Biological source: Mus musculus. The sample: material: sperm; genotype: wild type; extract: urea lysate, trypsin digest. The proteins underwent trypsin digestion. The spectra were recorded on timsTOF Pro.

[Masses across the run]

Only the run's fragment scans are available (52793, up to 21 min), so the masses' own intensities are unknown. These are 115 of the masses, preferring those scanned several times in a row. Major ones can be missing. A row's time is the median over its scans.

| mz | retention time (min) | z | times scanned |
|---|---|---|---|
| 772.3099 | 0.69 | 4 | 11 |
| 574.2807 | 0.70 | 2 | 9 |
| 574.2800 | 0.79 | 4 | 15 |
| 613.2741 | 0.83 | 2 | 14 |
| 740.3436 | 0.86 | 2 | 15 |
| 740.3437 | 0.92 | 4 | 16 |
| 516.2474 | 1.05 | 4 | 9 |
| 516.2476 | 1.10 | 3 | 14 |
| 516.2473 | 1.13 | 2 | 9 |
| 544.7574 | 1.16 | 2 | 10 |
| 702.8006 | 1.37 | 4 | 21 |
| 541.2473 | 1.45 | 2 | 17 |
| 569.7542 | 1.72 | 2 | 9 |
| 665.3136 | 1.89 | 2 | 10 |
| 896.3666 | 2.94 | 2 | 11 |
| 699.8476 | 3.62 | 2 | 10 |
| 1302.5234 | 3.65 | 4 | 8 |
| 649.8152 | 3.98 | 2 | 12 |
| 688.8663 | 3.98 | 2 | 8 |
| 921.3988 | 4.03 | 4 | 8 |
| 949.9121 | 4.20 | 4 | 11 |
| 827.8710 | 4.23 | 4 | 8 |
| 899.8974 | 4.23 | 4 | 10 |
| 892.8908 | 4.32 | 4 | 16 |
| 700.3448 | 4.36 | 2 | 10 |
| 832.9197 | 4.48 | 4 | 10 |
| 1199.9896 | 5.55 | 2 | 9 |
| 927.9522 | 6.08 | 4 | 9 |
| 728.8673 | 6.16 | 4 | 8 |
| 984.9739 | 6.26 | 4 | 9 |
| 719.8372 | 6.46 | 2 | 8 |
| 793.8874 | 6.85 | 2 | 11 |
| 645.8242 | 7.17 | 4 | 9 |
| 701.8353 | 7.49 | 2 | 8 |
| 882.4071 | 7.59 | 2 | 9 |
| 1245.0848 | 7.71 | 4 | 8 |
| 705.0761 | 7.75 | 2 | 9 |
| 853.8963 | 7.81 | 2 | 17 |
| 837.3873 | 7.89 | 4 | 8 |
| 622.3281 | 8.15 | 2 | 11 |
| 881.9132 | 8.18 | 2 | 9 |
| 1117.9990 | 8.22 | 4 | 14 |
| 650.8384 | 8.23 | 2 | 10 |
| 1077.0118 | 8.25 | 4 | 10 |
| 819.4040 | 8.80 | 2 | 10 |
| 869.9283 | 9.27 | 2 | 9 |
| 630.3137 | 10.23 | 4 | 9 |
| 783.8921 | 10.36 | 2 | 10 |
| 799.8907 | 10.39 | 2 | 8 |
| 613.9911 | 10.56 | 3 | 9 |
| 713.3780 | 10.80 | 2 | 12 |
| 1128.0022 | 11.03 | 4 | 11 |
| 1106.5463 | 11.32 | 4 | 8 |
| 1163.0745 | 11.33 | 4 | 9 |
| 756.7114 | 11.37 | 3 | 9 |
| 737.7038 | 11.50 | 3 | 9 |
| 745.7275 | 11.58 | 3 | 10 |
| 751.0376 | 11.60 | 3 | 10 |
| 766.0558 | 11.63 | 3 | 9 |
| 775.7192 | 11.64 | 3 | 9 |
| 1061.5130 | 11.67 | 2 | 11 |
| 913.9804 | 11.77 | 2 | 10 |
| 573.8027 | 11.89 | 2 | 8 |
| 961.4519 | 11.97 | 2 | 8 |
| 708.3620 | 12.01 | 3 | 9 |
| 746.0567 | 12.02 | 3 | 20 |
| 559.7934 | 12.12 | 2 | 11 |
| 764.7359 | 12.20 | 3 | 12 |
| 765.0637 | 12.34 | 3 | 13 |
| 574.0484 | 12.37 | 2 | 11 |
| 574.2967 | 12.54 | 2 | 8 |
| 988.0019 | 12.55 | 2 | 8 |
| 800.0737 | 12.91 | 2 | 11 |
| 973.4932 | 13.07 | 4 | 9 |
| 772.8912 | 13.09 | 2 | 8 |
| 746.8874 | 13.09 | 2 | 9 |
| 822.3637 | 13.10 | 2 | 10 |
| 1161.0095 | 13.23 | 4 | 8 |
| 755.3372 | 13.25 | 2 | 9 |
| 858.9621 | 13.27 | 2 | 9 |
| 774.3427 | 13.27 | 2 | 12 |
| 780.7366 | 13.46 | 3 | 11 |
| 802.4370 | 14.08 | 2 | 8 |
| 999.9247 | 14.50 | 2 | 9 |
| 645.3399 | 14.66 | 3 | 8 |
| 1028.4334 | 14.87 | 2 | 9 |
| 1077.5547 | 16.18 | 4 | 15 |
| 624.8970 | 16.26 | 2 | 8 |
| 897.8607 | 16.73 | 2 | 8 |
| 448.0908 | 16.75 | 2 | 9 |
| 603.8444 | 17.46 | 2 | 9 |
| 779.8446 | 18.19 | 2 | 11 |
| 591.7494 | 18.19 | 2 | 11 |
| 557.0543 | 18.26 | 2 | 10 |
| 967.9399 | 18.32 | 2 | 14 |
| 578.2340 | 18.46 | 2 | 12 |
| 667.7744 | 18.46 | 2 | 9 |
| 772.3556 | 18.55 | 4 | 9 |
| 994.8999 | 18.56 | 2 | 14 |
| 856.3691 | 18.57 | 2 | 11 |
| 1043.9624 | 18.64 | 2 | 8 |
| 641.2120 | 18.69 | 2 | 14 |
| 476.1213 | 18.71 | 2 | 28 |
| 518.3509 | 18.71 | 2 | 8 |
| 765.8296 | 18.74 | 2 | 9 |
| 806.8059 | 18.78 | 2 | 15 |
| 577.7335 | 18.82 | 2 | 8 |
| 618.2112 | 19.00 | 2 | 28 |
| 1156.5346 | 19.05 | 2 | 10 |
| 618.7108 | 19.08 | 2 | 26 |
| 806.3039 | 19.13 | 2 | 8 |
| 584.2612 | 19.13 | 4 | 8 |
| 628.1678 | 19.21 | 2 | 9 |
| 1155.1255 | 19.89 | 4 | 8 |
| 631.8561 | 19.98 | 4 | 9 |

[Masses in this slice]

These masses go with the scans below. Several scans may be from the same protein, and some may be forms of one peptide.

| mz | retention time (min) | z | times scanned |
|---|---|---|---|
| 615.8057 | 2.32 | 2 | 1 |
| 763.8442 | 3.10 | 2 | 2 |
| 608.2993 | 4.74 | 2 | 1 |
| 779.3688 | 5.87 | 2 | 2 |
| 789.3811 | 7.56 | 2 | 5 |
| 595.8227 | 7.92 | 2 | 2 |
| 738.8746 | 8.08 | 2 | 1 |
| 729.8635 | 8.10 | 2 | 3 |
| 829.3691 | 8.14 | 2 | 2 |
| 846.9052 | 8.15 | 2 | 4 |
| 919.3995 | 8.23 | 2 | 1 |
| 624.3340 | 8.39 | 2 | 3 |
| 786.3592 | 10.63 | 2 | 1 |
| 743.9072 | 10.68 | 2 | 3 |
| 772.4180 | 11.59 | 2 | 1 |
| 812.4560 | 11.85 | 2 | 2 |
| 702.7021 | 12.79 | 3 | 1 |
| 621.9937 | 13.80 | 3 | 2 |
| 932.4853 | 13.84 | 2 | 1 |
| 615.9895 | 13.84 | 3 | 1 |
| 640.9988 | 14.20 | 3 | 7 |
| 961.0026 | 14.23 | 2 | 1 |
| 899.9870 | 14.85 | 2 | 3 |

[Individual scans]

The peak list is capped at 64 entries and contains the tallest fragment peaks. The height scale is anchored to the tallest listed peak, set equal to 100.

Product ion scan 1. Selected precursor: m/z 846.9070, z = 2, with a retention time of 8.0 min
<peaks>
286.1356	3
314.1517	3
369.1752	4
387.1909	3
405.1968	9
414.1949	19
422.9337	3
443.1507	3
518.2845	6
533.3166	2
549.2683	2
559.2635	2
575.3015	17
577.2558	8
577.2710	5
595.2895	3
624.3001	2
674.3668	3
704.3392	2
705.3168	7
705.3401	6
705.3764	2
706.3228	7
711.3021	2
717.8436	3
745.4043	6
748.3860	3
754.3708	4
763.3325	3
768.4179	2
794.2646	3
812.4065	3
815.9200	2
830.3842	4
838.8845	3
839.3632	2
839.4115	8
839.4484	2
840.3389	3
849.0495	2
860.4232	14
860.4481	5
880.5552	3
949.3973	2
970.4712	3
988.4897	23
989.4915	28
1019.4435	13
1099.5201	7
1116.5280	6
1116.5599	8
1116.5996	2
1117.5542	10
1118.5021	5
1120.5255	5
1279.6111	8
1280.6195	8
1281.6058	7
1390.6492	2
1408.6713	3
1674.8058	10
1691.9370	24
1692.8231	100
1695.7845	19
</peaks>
Annotation:
- 405.1968: y3
- 518.2845: y4
- 575.3015: y5
- 674.3668: y6
- 745.4043: y7
- 860.4481: y8
- 988.4897: y10
- 1116.5599: y11
- 1279.6111: y12
- 704.3392: y13++
- 286.1356: b2
- 414.1949: b3
- 577.2558: b4
- 705.3168: b5
- 1019.4435: b9
- 1118.5021: b10
- 387.1909: y3-H2O
- 970.4712: y10-H2O
- 1099.5201: y11-NH3
- 1390.6492: y13-NH3
- 549.2683: a4
- 1117.5542: y11 13C
- 1280.6195: y12 13C
Top candidate: [+57.0215]-IDQYQGADAVGLEEK [favoured, 70%]; else anything else [outside chance, 30%]
From: Thioredoxin-like protein 1 (Txnl1, Q8CDN6), if the peptide is right

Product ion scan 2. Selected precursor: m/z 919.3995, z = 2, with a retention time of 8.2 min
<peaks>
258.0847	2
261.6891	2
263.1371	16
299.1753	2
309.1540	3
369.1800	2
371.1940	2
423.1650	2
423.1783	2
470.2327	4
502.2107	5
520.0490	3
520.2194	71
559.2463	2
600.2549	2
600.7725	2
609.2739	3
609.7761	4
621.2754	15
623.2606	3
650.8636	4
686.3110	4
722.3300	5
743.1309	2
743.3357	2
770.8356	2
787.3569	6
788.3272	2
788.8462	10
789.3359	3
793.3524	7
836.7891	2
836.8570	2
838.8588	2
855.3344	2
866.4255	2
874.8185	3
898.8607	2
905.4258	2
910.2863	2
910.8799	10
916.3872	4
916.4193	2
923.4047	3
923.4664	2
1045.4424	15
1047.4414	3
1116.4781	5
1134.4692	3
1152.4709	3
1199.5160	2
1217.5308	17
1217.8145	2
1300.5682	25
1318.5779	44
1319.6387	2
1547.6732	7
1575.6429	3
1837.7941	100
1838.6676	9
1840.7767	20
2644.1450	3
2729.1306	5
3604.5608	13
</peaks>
Annotation:
- 263.1371: y2
- 423.1650: y3
- 520.2194: y4
- 621.2754: y5
- 722.3300: y6
- 793.3524: y7
- 1152.4709: y10
- 470.2327: b4
- 686.3110: b6
- 787.3569: b7
- 916.3872: b8
- 1045.4424: b9
- 1116.4781: b10
- 1217.5308: b11
- 609.2739: b11++
- 1318.5779: b12
- 1575.6429: b14
- 788.3272: b14++
- 836.8570: b15++
- 502.2107: y4-H2O
- 1134.4692: y10-H2O
- 1199.5160: b11-H2O
- 600.2549: b11-H2O++
- 1300.5682: b12-H2O
- 910.8799: prec-NH3++
- 1837.7941: prec
- 371.1940: int. ATTP
- 609.7761: b11++ 13C
Top candidate: RPDTSETEEATTPC[+57.0215]PF [secure, 99%]
From: WD repeat-containing protein 19 (Wdr19, Q3UGF1)

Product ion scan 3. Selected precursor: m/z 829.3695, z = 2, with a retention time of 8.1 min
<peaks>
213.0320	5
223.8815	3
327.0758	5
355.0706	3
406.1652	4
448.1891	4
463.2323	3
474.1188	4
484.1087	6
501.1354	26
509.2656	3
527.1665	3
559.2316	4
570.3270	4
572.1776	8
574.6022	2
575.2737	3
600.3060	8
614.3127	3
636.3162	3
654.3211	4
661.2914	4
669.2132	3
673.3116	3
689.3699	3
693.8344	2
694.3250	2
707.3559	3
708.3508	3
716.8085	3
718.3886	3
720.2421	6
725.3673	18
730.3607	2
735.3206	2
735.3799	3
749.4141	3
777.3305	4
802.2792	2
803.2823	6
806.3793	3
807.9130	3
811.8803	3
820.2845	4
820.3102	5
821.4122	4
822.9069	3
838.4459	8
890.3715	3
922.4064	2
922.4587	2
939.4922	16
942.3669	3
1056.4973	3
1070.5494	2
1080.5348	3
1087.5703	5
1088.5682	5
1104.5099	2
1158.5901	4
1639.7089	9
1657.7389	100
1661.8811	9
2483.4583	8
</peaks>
Annotation:
- 654.3211: y5
- 725.3673: y6
- 838.4459: y7
- 939.4922: y8
- 501.1354: b4
- 572.1776: b5
- 820.2845: b7
- 821.4122: y7-NH3
- 922.4587: y8-NH3
- 355.0706: b3-NH3
- 484.1087: b4-NH3
- 802.2792: b7-H2O
Top candidate: C[+57.0215]N[-17.0265]NEAFTLAQQHNK [outside chance, 20%]; else C[+57.0215]NN[-17.0265]EAFTLAQQHNK [outside chance, 20%]; else anything else [uncertain, 60%]
Positional isomers that this scan does not fully resolve.
From: WD repeat-containing protein 19 (Wdr19, Q3UGF1), if the peptide is right

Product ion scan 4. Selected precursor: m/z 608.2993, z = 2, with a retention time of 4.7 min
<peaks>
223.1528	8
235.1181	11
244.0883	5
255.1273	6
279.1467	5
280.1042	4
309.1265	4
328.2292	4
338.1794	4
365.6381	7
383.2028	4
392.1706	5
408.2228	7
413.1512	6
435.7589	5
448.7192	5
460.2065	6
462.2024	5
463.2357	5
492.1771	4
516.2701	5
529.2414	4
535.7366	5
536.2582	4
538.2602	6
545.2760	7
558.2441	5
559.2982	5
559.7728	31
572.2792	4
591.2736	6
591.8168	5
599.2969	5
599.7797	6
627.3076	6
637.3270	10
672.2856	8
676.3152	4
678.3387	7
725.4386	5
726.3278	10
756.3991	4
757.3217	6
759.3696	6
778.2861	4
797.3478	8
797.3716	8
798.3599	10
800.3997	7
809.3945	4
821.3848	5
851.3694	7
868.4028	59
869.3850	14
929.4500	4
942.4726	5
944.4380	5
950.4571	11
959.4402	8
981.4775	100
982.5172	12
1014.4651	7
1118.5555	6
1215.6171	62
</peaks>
Annotation:
- 538.2602: y4
- 637.3270: y5
- 797.3716: y6
- 868.4028: y7
- 981.4775: y8
- 1118.5555: y9
- 559.7728: y9++
- 235.1181: b2
- 678.3387: b6
- 851.3694: y7-NH3
- 599.2969: prec-H2O++
- 599.7797: prec-NH3++
Top candidate: PHLAC[+57.0215]VAYER [secure, 99%]
From: Clathrin heavy chain 1 (Cltc, Q68FD5)

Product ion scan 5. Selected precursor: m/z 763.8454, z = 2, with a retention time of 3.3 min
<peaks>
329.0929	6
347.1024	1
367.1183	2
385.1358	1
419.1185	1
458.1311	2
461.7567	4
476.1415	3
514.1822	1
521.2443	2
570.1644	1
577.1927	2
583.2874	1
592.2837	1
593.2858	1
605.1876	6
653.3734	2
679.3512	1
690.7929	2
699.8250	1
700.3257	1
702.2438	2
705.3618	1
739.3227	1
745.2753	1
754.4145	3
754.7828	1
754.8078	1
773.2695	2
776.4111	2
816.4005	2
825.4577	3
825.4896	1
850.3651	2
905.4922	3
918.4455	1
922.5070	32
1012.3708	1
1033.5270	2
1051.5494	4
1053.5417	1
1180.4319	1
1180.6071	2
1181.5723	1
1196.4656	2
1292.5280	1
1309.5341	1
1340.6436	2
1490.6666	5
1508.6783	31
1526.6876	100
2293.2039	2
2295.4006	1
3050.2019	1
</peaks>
Annotation:
- 653.3734: y6
- 754.4145: y7
- 825.4577: y8
- 922.5070: y9
- 461.7567: y9++
- 1051.5494: y10
- 1180.6071: y11
- 1340.6436: y12
- 347.1024: b3
- 476.1415: b4
- 605.1876: b5
- 702.2438: b6
- 773.2695: b7
- 1196.4656: b11
- 1309.5341: b12
- 690.7929: b13++
- 905.4922: y9-NH3
- 1033.5270: y10-H2O
- 329.0929: b3-H2O
- 458.1311: b4-H2O
- 1292.5280: b12-NH3
- 577.1927: a5
- 1526.6876: prec
- 521.2443: int. PATHN
- 592.2837: int. PATHNA
Top candidate: EGC[+57.0215]EEPATHNALAK [secure, 99%]
From: Clathrin heavy chain 1 (Cltc, Q68FD5)

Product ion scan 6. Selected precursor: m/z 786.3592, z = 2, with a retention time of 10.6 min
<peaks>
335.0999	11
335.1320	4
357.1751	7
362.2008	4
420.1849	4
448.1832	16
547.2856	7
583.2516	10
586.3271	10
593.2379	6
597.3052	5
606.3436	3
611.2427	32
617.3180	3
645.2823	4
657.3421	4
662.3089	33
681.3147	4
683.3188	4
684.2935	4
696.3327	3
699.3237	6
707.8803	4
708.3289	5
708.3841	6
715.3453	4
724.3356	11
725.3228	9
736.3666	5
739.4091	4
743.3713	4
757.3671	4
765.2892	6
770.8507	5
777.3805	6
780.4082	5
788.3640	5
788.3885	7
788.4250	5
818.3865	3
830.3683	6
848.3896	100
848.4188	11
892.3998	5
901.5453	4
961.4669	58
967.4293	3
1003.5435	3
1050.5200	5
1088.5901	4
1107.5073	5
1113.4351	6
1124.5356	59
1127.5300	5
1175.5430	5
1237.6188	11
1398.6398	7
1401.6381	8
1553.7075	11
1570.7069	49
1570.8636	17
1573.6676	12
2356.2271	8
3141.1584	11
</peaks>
Annotation:
- 362.2008: y3
- 547.2856: y5
- 662.3089: y6
- 848.3896: y7
- 961.4669: y8
- 1124.5356: y9
- 1237.6188: y10
- 699.3237: y11++
- 335.0999: b3
- 448.1832: b4
- 611.2427: b5
- 724.3356: b6
- 645.2823: y6-NH3
- 830.3683: y7-H2O
- 1107.5073: y9-NH3
- 593.2379: b5-H2O
- 892.3998: b7-H2O
- 583.2516: a5
- 696.3327: a6
Top candidate: SSC[+57.0215]IYLWDANTNK [secure, 99%]
From: WD repeat-containing protein 19 (Wdr19, Q3UGF1)

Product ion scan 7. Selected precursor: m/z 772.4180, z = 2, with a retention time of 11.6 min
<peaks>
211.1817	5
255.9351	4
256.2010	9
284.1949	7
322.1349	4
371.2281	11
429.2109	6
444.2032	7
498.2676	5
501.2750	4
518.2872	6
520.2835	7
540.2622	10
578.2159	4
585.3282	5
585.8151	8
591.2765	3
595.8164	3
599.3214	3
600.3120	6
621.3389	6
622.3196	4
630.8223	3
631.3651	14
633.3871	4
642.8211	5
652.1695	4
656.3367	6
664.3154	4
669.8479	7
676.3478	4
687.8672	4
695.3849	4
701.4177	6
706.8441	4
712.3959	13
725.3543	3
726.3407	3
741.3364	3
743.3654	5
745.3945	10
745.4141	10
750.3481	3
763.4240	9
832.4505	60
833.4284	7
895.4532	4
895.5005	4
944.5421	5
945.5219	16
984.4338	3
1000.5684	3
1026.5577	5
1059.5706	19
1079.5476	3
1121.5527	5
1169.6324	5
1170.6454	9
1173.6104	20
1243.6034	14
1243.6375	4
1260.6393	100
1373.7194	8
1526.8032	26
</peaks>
Annotation:
- 518.2872: y4
- 631.3651: y5
- 745.4141: y6
- 832.4505: y7
- 945.5219: y8
- 1059.5706: y9
- 1173.6104: y10
- 1260.6393: y11
- 630.8223: y11++
- 1373.7194: y12
- 284.1949: b2
- 371.2281: b3
- 599.3214: b5
- 712.3959: b6
- 1026.5577: b9
- 1243.6034: y11-NH3
- 622.3196: y11-NH3++
- 695.3849: b6-NH3
- 895.4532: b8-H2O
- 256.2010: a2
- 763.4240: prec-H2O++
- 429.2109: int. ISNN
Top candidate: [+57.0215]-IISNNLSNIEELK [probable, 85%]; else anything else [outside chance, 15%]
From: Pyruvate dehydrogenase E1 component subunit alpha, testis-specific form, mitochondrial (Pdha2, P35487)

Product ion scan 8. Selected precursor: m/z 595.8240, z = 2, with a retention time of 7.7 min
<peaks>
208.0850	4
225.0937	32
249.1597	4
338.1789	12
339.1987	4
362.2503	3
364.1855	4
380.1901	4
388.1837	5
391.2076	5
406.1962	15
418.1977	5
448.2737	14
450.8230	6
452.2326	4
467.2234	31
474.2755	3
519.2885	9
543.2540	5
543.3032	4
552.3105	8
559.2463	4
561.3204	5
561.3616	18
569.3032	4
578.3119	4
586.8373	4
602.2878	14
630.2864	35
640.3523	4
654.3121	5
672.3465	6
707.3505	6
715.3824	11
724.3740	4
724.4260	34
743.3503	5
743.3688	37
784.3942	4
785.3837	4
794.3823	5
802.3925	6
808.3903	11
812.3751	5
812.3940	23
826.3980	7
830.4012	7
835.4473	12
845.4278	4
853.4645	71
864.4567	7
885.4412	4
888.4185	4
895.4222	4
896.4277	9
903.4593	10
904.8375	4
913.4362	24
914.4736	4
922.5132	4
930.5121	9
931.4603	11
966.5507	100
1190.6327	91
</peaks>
Annotation:
- 448.2737: y4
- 561.3616: y5
- 724.4260: y6
- 853.4645: y7
- 966.5507: y8
- 552.3105: y9++
- 338.1789: b3
- 467.2234: b4
- 630.2864: b5
- 743.3688: b6
- 830.4012: b7
- 931.4603: b8
- 835.4473: y7-H2O
- 543.3032: y9-H2O++
- 812.3940: b7-H2O
- 913.4362: b8-H2O
- 602.2878: a5
- 903.4593: a8
- 1190.6327: prec
- 364.1855: int. YLS
- 380.1901: int. HLE
- 388.1837: int. LEY-H2O
- 406.1962: int. LEY
- 543.2540: int. HLEY
Top candidate: SHLEYLSTLK [secure, 99%]
From: Amino acid transporter heavy chain SLC3A2 (Slc3a2, P10852)

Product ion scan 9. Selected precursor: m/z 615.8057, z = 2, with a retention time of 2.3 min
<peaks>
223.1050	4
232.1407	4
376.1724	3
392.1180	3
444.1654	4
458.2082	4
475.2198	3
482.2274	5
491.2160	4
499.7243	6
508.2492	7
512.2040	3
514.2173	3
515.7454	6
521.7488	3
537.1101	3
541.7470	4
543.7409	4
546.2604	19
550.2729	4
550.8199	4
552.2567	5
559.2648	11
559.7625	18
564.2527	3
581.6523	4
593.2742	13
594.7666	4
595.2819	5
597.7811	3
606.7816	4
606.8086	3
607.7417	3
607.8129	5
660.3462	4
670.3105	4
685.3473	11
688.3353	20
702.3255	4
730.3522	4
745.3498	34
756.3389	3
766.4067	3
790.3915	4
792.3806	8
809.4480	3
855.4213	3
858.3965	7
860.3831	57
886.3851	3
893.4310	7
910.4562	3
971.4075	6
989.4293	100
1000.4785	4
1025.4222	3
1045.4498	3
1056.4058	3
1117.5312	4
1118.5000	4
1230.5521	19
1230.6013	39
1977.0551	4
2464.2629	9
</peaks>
Annotation:
- 232.1407: y2
- 475.2198: y4
- 546.2604: y5
- 688.3353: y7
- 745.3498: y8
- 860.3831: y9
- 989.4293: y10
- 1117.5312: y11
- 559.2648: y11++
- 685.3473: b7
- 458.2082: y4-NH3
- 971.4075: y10-H2O
- 606.8086: prec-H2O++
- 1230.6013: prec
Top candidate: IKEDGAAAQDGR [secure, 99%]
From: Synaptojanin-2-binding protein (Synj2bp, Q9D6K5)

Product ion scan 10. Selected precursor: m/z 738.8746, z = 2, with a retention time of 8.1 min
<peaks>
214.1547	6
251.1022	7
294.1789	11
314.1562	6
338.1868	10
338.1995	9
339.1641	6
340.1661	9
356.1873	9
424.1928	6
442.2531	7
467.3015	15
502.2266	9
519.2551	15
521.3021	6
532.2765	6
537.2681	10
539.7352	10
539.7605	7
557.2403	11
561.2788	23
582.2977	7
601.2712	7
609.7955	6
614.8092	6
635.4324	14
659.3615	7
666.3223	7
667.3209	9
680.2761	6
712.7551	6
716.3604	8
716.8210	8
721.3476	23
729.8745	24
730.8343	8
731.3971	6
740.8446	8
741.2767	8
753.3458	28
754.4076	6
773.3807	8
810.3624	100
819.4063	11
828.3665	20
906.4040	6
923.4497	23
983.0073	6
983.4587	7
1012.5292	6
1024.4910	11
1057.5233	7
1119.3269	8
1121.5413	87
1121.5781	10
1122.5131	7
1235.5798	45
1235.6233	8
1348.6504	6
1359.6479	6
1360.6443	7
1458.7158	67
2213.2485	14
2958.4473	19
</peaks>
Annotation:
- 294.1789: y2
- 666.3223: y5
- 753.3458: y6
- 810.3624: y7
- 923.4497: y8
- 1024.4910: y9
- 1121.5413: y10
- 561.2788: y10++
- 1235.5798: y11
- 1348.6504: y12
- 356.1873: b3
- 906.4040: y8-NH3
- 609.7955: y11-NH3++
- 338.1868: b3-H2O
- 339.1641: b3-NH3
- 537.2681: b5-NH3
- 214.1547: a2
- 729.8745: prec-H2O++
Top candidate: QINPTLGSQEDFK [probable, 90%]
From: Amino acid transporter heavy chain SLC3A2 (Slc3a2, P10852)

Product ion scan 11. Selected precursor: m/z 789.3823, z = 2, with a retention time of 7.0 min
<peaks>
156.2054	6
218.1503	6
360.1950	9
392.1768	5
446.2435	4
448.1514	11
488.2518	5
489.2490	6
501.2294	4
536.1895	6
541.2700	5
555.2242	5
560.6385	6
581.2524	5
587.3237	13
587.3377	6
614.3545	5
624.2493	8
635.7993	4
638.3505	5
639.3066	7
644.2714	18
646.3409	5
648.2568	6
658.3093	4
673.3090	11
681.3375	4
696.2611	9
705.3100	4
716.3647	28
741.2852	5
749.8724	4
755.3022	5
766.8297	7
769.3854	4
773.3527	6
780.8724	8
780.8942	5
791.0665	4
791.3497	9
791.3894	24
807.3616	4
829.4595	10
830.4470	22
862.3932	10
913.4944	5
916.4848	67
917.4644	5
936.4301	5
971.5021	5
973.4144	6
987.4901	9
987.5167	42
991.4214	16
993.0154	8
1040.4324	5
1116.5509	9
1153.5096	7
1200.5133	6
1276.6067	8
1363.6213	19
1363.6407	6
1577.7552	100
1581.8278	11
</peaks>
Annotation:
- 360.1950: y3
- 488.2518: y4
- 587.3237: y5
- 716.3647: y6
- 829.4595: y7
- 916.4848: y8
- 987.5167: y9
- 1116.5509: y10
- 1276.6067: y11
- 1363.6213: y12
- 862.3932: b8
- 991.4214: b9
- 673.3090: y12-H2O++
- 644.2714: b6-H2O
- 973.4144: b9-H2O
- 780.8724: prec-NH3++
- 1577.7552: prec
Top candidate: TLSC[+57.0215]EASLEVQGQR [secure, 99%]
From: Intercellular adhesion molecule 1 (Tcam1, Q99NB3)

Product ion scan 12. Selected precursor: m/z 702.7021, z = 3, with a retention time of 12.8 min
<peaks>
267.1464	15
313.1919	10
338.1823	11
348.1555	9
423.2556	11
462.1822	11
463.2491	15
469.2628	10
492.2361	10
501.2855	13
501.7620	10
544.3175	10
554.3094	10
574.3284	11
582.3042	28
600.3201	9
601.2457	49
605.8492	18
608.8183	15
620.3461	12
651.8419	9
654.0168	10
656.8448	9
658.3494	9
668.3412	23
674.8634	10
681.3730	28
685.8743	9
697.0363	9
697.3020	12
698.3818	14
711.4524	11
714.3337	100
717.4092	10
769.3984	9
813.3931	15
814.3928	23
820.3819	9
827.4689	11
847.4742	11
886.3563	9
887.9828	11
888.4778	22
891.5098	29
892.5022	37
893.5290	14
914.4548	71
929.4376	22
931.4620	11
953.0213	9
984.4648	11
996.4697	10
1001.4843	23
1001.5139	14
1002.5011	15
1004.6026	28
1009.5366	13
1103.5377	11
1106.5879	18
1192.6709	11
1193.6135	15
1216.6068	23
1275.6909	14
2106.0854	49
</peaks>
Annotation:
- 601.2457: y4
- 714.3337: y5
- 813.3931: y6
- 914.4548: y7
- 1001.4843: y8
- 887.9828: y15++
- 582.3042: b5
- 681.3730: b6
- 891.5098: b8
- 1004.6026: b9
- 1192.6709: b11
- 697.3020: y5-NH3
- 984.4648: y8-NH3
- 492.2361: y8-H2O++
- 544.3175: b10-H2O++
- 1275.6909: b12-H2O
- 554.3094: a5
- 697.0363: prec-NH3+++
- 338.1823: int. SHI
- 888.4778: y15++ 13C
Top candidate: FPSHIVPILTSTVIEC[+57.0215]HR [probable, 90%]
From: WD repeat-containing protein 19 (Wdr19, Q3UGF1)

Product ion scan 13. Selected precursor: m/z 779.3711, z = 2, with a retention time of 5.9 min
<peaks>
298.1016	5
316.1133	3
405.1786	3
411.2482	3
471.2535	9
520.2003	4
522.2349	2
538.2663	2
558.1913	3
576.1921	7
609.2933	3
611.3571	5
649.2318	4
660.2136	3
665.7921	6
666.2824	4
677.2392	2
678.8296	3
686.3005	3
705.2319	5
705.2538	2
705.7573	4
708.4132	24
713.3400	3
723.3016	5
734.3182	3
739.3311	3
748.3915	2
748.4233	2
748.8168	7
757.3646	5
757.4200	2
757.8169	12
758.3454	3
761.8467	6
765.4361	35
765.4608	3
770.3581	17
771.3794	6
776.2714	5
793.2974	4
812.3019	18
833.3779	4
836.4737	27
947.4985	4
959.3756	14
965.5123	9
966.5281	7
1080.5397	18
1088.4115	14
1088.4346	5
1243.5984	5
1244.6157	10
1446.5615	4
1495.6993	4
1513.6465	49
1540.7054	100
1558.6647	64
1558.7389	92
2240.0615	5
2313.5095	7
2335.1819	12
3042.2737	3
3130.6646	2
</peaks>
Annotation:
- 411.2482: y3
- 611.3571: y5
- 708.4132: y6
- 765.4361: y7
- 836.4737: y8
- 965.5123: y9
- 1080.5397: y10
- 1243.5984: y11
- 793.2974: b6
- 947.4985: y9-H2O
- 298.1016: b2-NH3
- 576.1921: b4-NH3
- 705.2319: b5-NH3
- 776.2714: b6-NH3
- 770.3581: prec-H2O++
- 316.1133: int. DEA
Top candidate: QE[+57.0215]YDEAGPSIVHR [uncertain, 45%]; else [+57.0215]-QEYDEAGPSIVHR [outside chance, 25%]; else anything else [outside chance, 30%]
Positional isomers that this scan does not fully resolve.
From: Actin, alpha cardiac muscle 1 (Actc1, P68033) (or a close relative), if the peptide is right

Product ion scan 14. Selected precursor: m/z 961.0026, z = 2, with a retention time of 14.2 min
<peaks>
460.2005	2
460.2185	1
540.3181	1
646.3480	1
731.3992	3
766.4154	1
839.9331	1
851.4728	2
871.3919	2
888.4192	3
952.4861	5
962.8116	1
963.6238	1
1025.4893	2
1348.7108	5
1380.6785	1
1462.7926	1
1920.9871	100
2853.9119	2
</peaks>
Annotation:
- 888.4192: y7
- 1025.4893: y8
- 1348.7108: y11
- 731.3992: y12++
- 460.2005: b4
- 871.3919: y7-NH3
- 952.4861: prec-NH3++
- 1920.9871: prec
Top candidate: [+57.0215]-SVSELPILHQDWLNGR [outside chance, 35%]; else anything else [favoured, 65%]

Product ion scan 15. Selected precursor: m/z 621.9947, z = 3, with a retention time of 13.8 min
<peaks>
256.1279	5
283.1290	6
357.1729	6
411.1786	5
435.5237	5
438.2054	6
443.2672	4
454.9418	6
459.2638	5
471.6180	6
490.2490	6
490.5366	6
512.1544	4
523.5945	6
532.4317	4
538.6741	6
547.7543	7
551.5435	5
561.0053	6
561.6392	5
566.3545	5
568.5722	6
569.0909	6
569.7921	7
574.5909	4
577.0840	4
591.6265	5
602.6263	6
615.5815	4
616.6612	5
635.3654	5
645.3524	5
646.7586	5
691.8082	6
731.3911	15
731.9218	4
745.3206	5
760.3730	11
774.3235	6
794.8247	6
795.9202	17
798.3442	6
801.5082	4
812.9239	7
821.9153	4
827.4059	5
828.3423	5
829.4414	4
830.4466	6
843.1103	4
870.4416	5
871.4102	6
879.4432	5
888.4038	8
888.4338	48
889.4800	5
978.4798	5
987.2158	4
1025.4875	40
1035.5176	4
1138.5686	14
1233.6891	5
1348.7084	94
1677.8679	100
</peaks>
Annotation:
- 459.2638: y4
- 645.3524: y5
- 760.3730: y6
- 888.4338: y7
- 1025.4875: y8
- 1138.5686: y9
- 569.7921: y9++
- 1348.7084: y11
- 731.3911: y12++
- 795.9202: y13++
- 1677.8679: y14
- 871.4102: y7-NH3
- 830.4466: y14-H2O++
- 256.1279: b3-H2O
Top candidate: SVSELPILHQDWLNGR [secure, 99%]

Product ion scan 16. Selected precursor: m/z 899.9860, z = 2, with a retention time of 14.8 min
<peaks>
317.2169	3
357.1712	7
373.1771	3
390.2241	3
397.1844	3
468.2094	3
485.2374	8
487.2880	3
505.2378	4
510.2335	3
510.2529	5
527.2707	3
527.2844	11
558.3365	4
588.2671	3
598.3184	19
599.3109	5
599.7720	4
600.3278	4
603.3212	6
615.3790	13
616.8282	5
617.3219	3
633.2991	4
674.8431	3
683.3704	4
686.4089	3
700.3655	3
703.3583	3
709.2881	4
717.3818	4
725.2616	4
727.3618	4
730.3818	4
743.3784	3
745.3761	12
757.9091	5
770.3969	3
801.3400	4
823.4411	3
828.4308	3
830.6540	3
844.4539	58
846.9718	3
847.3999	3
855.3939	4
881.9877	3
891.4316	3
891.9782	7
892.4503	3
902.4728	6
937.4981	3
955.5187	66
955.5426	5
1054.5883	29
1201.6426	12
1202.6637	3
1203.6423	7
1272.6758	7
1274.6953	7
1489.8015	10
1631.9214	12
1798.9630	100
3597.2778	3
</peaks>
Annotation:
- 317.2169: y3
- 615.3790: y7
- 686.4089: y8
- 955.5187: y11
- 1054.5883: y12
- 1201.6426: y13
- 1272.6758: y14
- 527.2844: b5
- 598.3184: b6
- 745.3761: b7
- 844.4539: b8
- 937.4981: y11-H2O
- 510.2529: b5-NH3
- 1798.9630: prec
Top candidate: IGDLQAFVGPDAGGIAGLK [probable, 90%]
From: a variant or close relative of Amino acid transporter heavy chain SLC3A2 (Slc3a2, P10852)

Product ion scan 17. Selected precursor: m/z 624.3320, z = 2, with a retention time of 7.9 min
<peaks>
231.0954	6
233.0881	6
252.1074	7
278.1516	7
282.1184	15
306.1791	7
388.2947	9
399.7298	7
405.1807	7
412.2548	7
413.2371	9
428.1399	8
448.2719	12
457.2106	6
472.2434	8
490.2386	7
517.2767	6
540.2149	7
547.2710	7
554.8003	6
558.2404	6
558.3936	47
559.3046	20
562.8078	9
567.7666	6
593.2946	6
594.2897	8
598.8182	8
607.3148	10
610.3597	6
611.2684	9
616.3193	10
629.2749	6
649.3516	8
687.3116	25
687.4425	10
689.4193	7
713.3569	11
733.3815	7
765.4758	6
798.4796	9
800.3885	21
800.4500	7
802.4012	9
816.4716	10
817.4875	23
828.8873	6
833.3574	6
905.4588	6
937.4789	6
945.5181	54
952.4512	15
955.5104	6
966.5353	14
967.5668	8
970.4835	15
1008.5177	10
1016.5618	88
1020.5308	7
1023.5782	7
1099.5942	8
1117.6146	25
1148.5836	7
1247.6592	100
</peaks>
Annotation:
- 448.2719: y4
- 966.5353: y8
- 282.1184: b2
- 687.3116: b5
- 800.3885: b6
- 1247.6592: prec
Top candidate: SH[+57.0215]LEYLSTLK [outside chance, 20%]; else [+57.0215]-SHLEYLSTLK [outside chance, 10%]; else anything else [favoured, 70%]
Positional isomers that this scan does not fully resolve.
From: Amino acid transporter heavy chain SLC3A2 (Slc3a2, P10852), if the peptide is right

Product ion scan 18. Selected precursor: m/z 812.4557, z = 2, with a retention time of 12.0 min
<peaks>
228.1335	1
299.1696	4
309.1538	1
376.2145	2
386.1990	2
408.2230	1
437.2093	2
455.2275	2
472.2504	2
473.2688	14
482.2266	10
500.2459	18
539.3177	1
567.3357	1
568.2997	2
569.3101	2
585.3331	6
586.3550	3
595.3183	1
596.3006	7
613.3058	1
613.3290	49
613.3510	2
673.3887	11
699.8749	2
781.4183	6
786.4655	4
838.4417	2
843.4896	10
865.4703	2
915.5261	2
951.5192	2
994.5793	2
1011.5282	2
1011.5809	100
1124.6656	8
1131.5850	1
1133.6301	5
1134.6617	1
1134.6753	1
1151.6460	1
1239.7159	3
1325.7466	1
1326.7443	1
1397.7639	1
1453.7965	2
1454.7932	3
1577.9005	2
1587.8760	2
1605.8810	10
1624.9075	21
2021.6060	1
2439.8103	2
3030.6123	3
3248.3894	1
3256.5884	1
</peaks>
Annotation:
- 376.2145: y4
- 473.2688: y5
- 586.3550: y6
- 673.3887: y7
- 786.4655: y8
- 843.4896: y9
- 1011.5809: y11
- 1124.6656: y12
- 1325.7466: y14
- 1453.7965: y16
- 228.1335: b2
- 299.1696: b3
- 386.1990: b4
- 500.2459: b5
- 613.3290: b6
- 781.4183: b8
- 838.4417: b9
- 951.5192: b10
- 1151.6460: b12
- 482.2266: b5-H2O
- 595.3183: b6-H2O
- 596.3006: b6-NH3
- 1133.6301: b12-H2O
- 472.2504: a5
- 585.3331: a6
- 539.3177: int. PAGISL
- 1326.7443: y14 13C
- 1454.7932: y16 13C
Top candidate: [+57.0215]-LGASNLPAGISLPASAK [probable, 85%]; else anything else [outside chance, 15%]
From: Amino acid transporter heavy chain SLC3A2 (Slc3a2, P10852)

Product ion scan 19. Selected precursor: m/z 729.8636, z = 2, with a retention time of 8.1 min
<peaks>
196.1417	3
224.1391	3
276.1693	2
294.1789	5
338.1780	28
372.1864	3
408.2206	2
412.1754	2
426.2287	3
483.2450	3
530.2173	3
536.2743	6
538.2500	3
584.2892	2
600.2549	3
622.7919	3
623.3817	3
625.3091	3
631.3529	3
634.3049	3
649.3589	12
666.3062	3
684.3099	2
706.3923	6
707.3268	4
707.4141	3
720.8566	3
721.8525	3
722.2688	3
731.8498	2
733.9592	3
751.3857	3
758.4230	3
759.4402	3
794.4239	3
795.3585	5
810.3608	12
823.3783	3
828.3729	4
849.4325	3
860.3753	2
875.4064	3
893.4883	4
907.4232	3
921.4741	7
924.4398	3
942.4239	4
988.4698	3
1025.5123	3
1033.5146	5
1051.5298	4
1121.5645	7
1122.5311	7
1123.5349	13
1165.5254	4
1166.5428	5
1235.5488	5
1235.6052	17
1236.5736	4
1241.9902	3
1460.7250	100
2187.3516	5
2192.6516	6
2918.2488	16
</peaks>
Annotation: no ion series assigned
Top candidate: no peptide assigned

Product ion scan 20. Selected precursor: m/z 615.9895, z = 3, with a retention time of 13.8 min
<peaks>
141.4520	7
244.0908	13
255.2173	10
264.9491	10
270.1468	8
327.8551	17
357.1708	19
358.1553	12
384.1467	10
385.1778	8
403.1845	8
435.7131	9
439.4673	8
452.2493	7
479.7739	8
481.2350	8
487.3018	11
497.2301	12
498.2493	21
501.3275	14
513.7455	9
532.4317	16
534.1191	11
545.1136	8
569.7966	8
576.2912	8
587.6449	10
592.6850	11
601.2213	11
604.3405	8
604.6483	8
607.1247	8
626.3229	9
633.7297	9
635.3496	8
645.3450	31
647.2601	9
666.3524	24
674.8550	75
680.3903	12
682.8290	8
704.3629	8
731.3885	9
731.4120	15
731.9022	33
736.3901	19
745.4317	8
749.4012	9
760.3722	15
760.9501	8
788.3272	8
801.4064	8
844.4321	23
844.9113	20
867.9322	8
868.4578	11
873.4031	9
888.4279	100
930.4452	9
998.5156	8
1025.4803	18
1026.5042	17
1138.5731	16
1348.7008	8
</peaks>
Annotation:
- 645.3450: y5
- 760.3722: y6
- 888.4279: y7
- 1025.4803: y8
- 1138.5731: y9
- 569.7966: y9++
- 626.3229: y10++
- 1348.7008: y11
- 674.8550: y11++
- 731.4120: y12++
- 385.1778: b4
- 498.2493: b5
- 479.7739: b9++
- 435.7131: y7-H2O++
- 666.3524: y11-NH3++
- 244.0908: int. QD
Top candidate: S[-18.0106]VSELPILHQDWLNGR [outside chance, 30%]; else SVS[-18.0106]ELPILHQDWLNGR [outside chance, 30%]; else SVSE[-18.0106]LPILHQDWLNGR [outside chance, 25%]
Positional isomers that this scan does not fully resolve.

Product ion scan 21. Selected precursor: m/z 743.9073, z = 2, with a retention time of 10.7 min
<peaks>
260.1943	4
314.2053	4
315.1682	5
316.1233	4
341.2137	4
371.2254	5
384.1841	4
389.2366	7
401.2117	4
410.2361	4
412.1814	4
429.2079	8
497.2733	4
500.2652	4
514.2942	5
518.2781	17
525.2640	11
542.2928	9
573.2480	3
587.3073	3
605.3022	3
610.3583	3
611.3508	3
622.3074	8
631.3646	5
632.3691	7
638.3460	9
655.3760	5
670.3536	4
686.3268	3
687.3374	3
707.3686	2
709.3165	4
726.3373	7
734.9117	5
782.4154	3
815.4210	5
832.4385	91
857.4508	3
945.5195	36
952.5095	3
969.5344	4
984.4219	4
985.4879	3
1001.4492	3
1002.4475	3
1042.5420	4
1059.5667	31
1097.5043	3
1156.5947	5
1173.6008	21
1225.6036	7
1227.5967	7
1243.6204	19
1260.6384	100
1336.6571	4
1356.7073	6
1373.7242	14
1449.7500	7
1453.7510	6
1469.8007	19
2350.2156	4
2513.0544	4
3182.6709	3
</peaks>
Compared with scan 7, this peptide measures about 57.02 Da lighter. The peaks in common include that scan's y4, y5, y7, y8, y9, y10, y11 and y12. Shifted by that mass: that scan's b3 to 314.2053, b5 to 542.2928, b6 to 655.3760, b9 to 969.5344.
Annotation:
- 260.1943: y2
- 389.2366: y3
- 518.2781: y4
- 631.3646: y5
- 832.4385: y7
- 945.5195: y8
- 1059.5667: y9
- 1173.6008: y10
- 587.3073: y10++
- 1260.6384: y11
- 1373.7242: y12
- 314.2053: b3
- 542.2928: b5
- 655.3760: b6
- 969.5344: b9
- 371.2254: y3-H2O
- 500.2652: y4-H2O
- 815.4210: y7-NH3
- 1042.5420: y9-NH3
- 1156.5947: y10-NH3
- 1243.6204: y11-NH3
- 622.3074: y11-NH3++
- 1356.7073: y12-NH3
- 410.2361: b4-H2O
- 525.2640: b5-NH3
- 638.3460: b6-NH3
- 952.5095: b9-NH3
- 514.2942: a5
- 315.1682: int. ISN
- 316.1233: int. SNN
- 429.2079: int. ISNN
Top candidate: IISNNLSNIEELK [secure, 99%]
From: Pyruvate dehydrogenase E1 component subunit alpha, testis-specific form, mitochondrial (Pdha2, P35487)

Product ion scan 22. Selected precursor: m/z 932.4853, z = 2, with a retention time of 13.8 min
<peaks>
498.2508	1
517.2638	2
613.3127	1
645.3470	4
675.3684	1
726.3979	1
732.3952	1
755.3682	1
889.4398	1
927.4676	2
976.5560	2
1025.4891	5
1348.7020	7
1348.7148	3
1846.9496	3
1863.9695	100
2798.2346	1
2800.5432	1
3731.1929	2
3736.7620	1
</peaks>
Same neutral mass as scan 15, at another charge and at about the same time. The peaks in common include that scan's y5, y8 and y11.
Annotation:
- 645.3470: y5
- 1025.4891: y8
- 1348.7148: y11
- 613.3127: b6
- 726.3979: b7
- 976.5560: b9
- 498.2508: b5-H2O
- 1863.9695: prec
Top candidate: SVSELPILHQDWLNGR [probable, 90%]

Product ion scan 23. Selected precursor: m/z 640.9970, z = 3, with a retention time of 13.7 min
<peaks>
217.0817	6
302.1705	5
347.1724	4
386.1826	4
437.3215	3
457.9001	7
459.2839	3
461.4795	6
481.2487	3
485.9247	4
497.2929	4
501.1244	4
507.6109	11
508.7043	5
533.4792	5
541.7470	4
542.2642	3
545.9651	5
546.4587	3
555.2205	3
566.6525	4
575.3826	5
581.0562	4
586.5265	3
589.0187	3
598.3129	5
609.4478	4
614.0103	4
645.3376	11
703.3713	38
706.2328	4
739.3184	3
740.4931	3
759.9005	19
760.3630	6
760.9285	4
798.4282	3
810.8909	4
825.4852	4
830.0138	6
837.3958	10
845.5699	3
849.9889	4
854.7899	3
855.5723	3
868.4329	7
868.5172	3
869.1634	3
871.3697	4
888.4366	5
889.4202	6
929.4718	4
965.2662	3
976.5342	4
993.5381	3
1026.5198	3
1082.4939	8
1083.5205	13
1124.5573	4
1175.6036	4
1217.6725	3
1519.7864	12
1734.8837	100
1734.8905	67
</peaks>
Compared with scan 15, the neutral mass is about 57.01 Da heavier. The peaks in common include scan 15's y5, y6 and y7. Moved by the same mass, divided by the ion's charge: scan 15's y8 to 1082.4939, y12++ to 759.9005, y14 to 1734.8905.
Annotation:
- 645.3376: y5
- 760.3630: y6
- 888.4366: y7
- 1082.4939: y8
- 541.7470: y8++
- 598.3129: y9++
- 703.3713: y11++
- 759.9005: y12++
- 1734.8905: y14
Top candidate: SVSELPILH[+57.0215]QDWLNGR [favoured, 75%]; else anything else [outside chance, 25%]

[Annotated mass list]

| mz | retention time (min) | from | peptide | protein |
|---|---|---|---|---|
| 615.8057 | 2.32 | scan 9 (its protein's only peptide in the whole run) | IKEDGAAAQDGR | Synj2bp (rests on one peptide) |
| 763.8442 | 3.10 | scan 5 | EGC[+57.0215]EEPATHNALAK | Cltc |
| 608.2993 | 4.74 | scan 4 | PHLAC[+57.0215]VAYER | Cltc |
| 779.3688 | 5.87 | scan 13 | QE[+57.0215]YDEAGPSIVHR (only a guess) | Actc1 (or a close relative), if the peptide is right |
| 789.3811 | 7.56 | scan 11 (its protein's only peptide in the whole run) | TLSC[+57.0215]EASLEVQGQR | Tcam1 (rests on one peptide) |
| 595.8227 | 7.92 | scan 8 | SHLEYLSTLK | Slc3a2 |
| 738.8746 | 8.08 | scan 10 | QINPTLGSQEDFK | Slc3a2 |
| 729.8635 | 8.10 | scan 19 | unassigned | - |
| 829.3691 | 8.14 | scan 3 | C[+57.0215]N[-17.0265]NEAFTLAQQHNK (only a guess) | Wdr19, if the peptide is right |
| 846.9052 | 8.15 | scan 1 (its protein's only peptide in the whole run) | [+57.0215]-IDQYQGADAVGLEEK (uncertain) | Txnl1, if the peptide is right (rests on one peptide) |
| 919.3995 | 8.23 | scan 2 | RPDTSETEEATTPC[+57.0215]PF | Wdr19 |
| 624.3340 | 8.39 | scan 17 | SH[+57.0215]LEYLSTLK (only a guess) | Slc3a2, if the peptide is right |
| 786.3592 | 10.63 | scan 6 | SSC[+57.0215]IYLWDANTNK | Wdr19 |
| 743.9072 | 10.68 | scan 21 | IISNNLSNIEELK | Pdha2 |
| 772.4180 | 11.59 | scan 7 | [+57.0215]-IISNNLSNIEELK | Pdha2 |
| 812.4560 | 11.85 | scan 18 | [+57.0215]-LGASNLPAGISLPASAK | Slc3a2 |
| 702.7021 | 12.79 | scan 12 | FPSHIVPILTSTVIEC[+57.0215]HR | Wdr19 |
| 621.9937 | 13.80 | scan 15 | SVSELPILHQDWLNGR | - |
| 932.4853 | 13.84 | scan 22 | SVSELPILHQDWLNGR | - |
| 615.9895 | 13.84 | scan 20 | S[-18.0106]VSELPILHQDWLNGR (site uncertain) | - |
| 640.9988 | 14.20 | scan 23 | SVSELPILH[+57.0215]QDWLNGR (uncertain) | - |
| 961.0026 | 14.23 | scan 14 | [+57.0215]-SVSELPILHQDWLNGR (only a guess) | - |
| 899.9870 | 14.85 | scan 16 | IGDLQAFVGPDAGGIAGLK | a variant or close relative of Slc3a2 |

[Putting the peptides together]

- Scans 2, 6 and 12: 3 peptides of WD repeat-containing protein 19 (Wdr19, Q3UGF1). These scans cover residues 76-88, 1186-1203 and 1240-1255 of its 1341 residues. Scan 3 may belong here too.
- Scans 4 and 5: 2 peptides of Clathrin heavy chain 1 (Cltc, Q68FD5). These scans cover residues 868-881 and 914-923 of its 1675 residues.
- Scans 8, 10, 16 and 18: 4 peptides of Amino acid transporter heavy chain SLC3A2 (Slc3a2, P10852) or of its close relatives. Scan 17 may belong here too.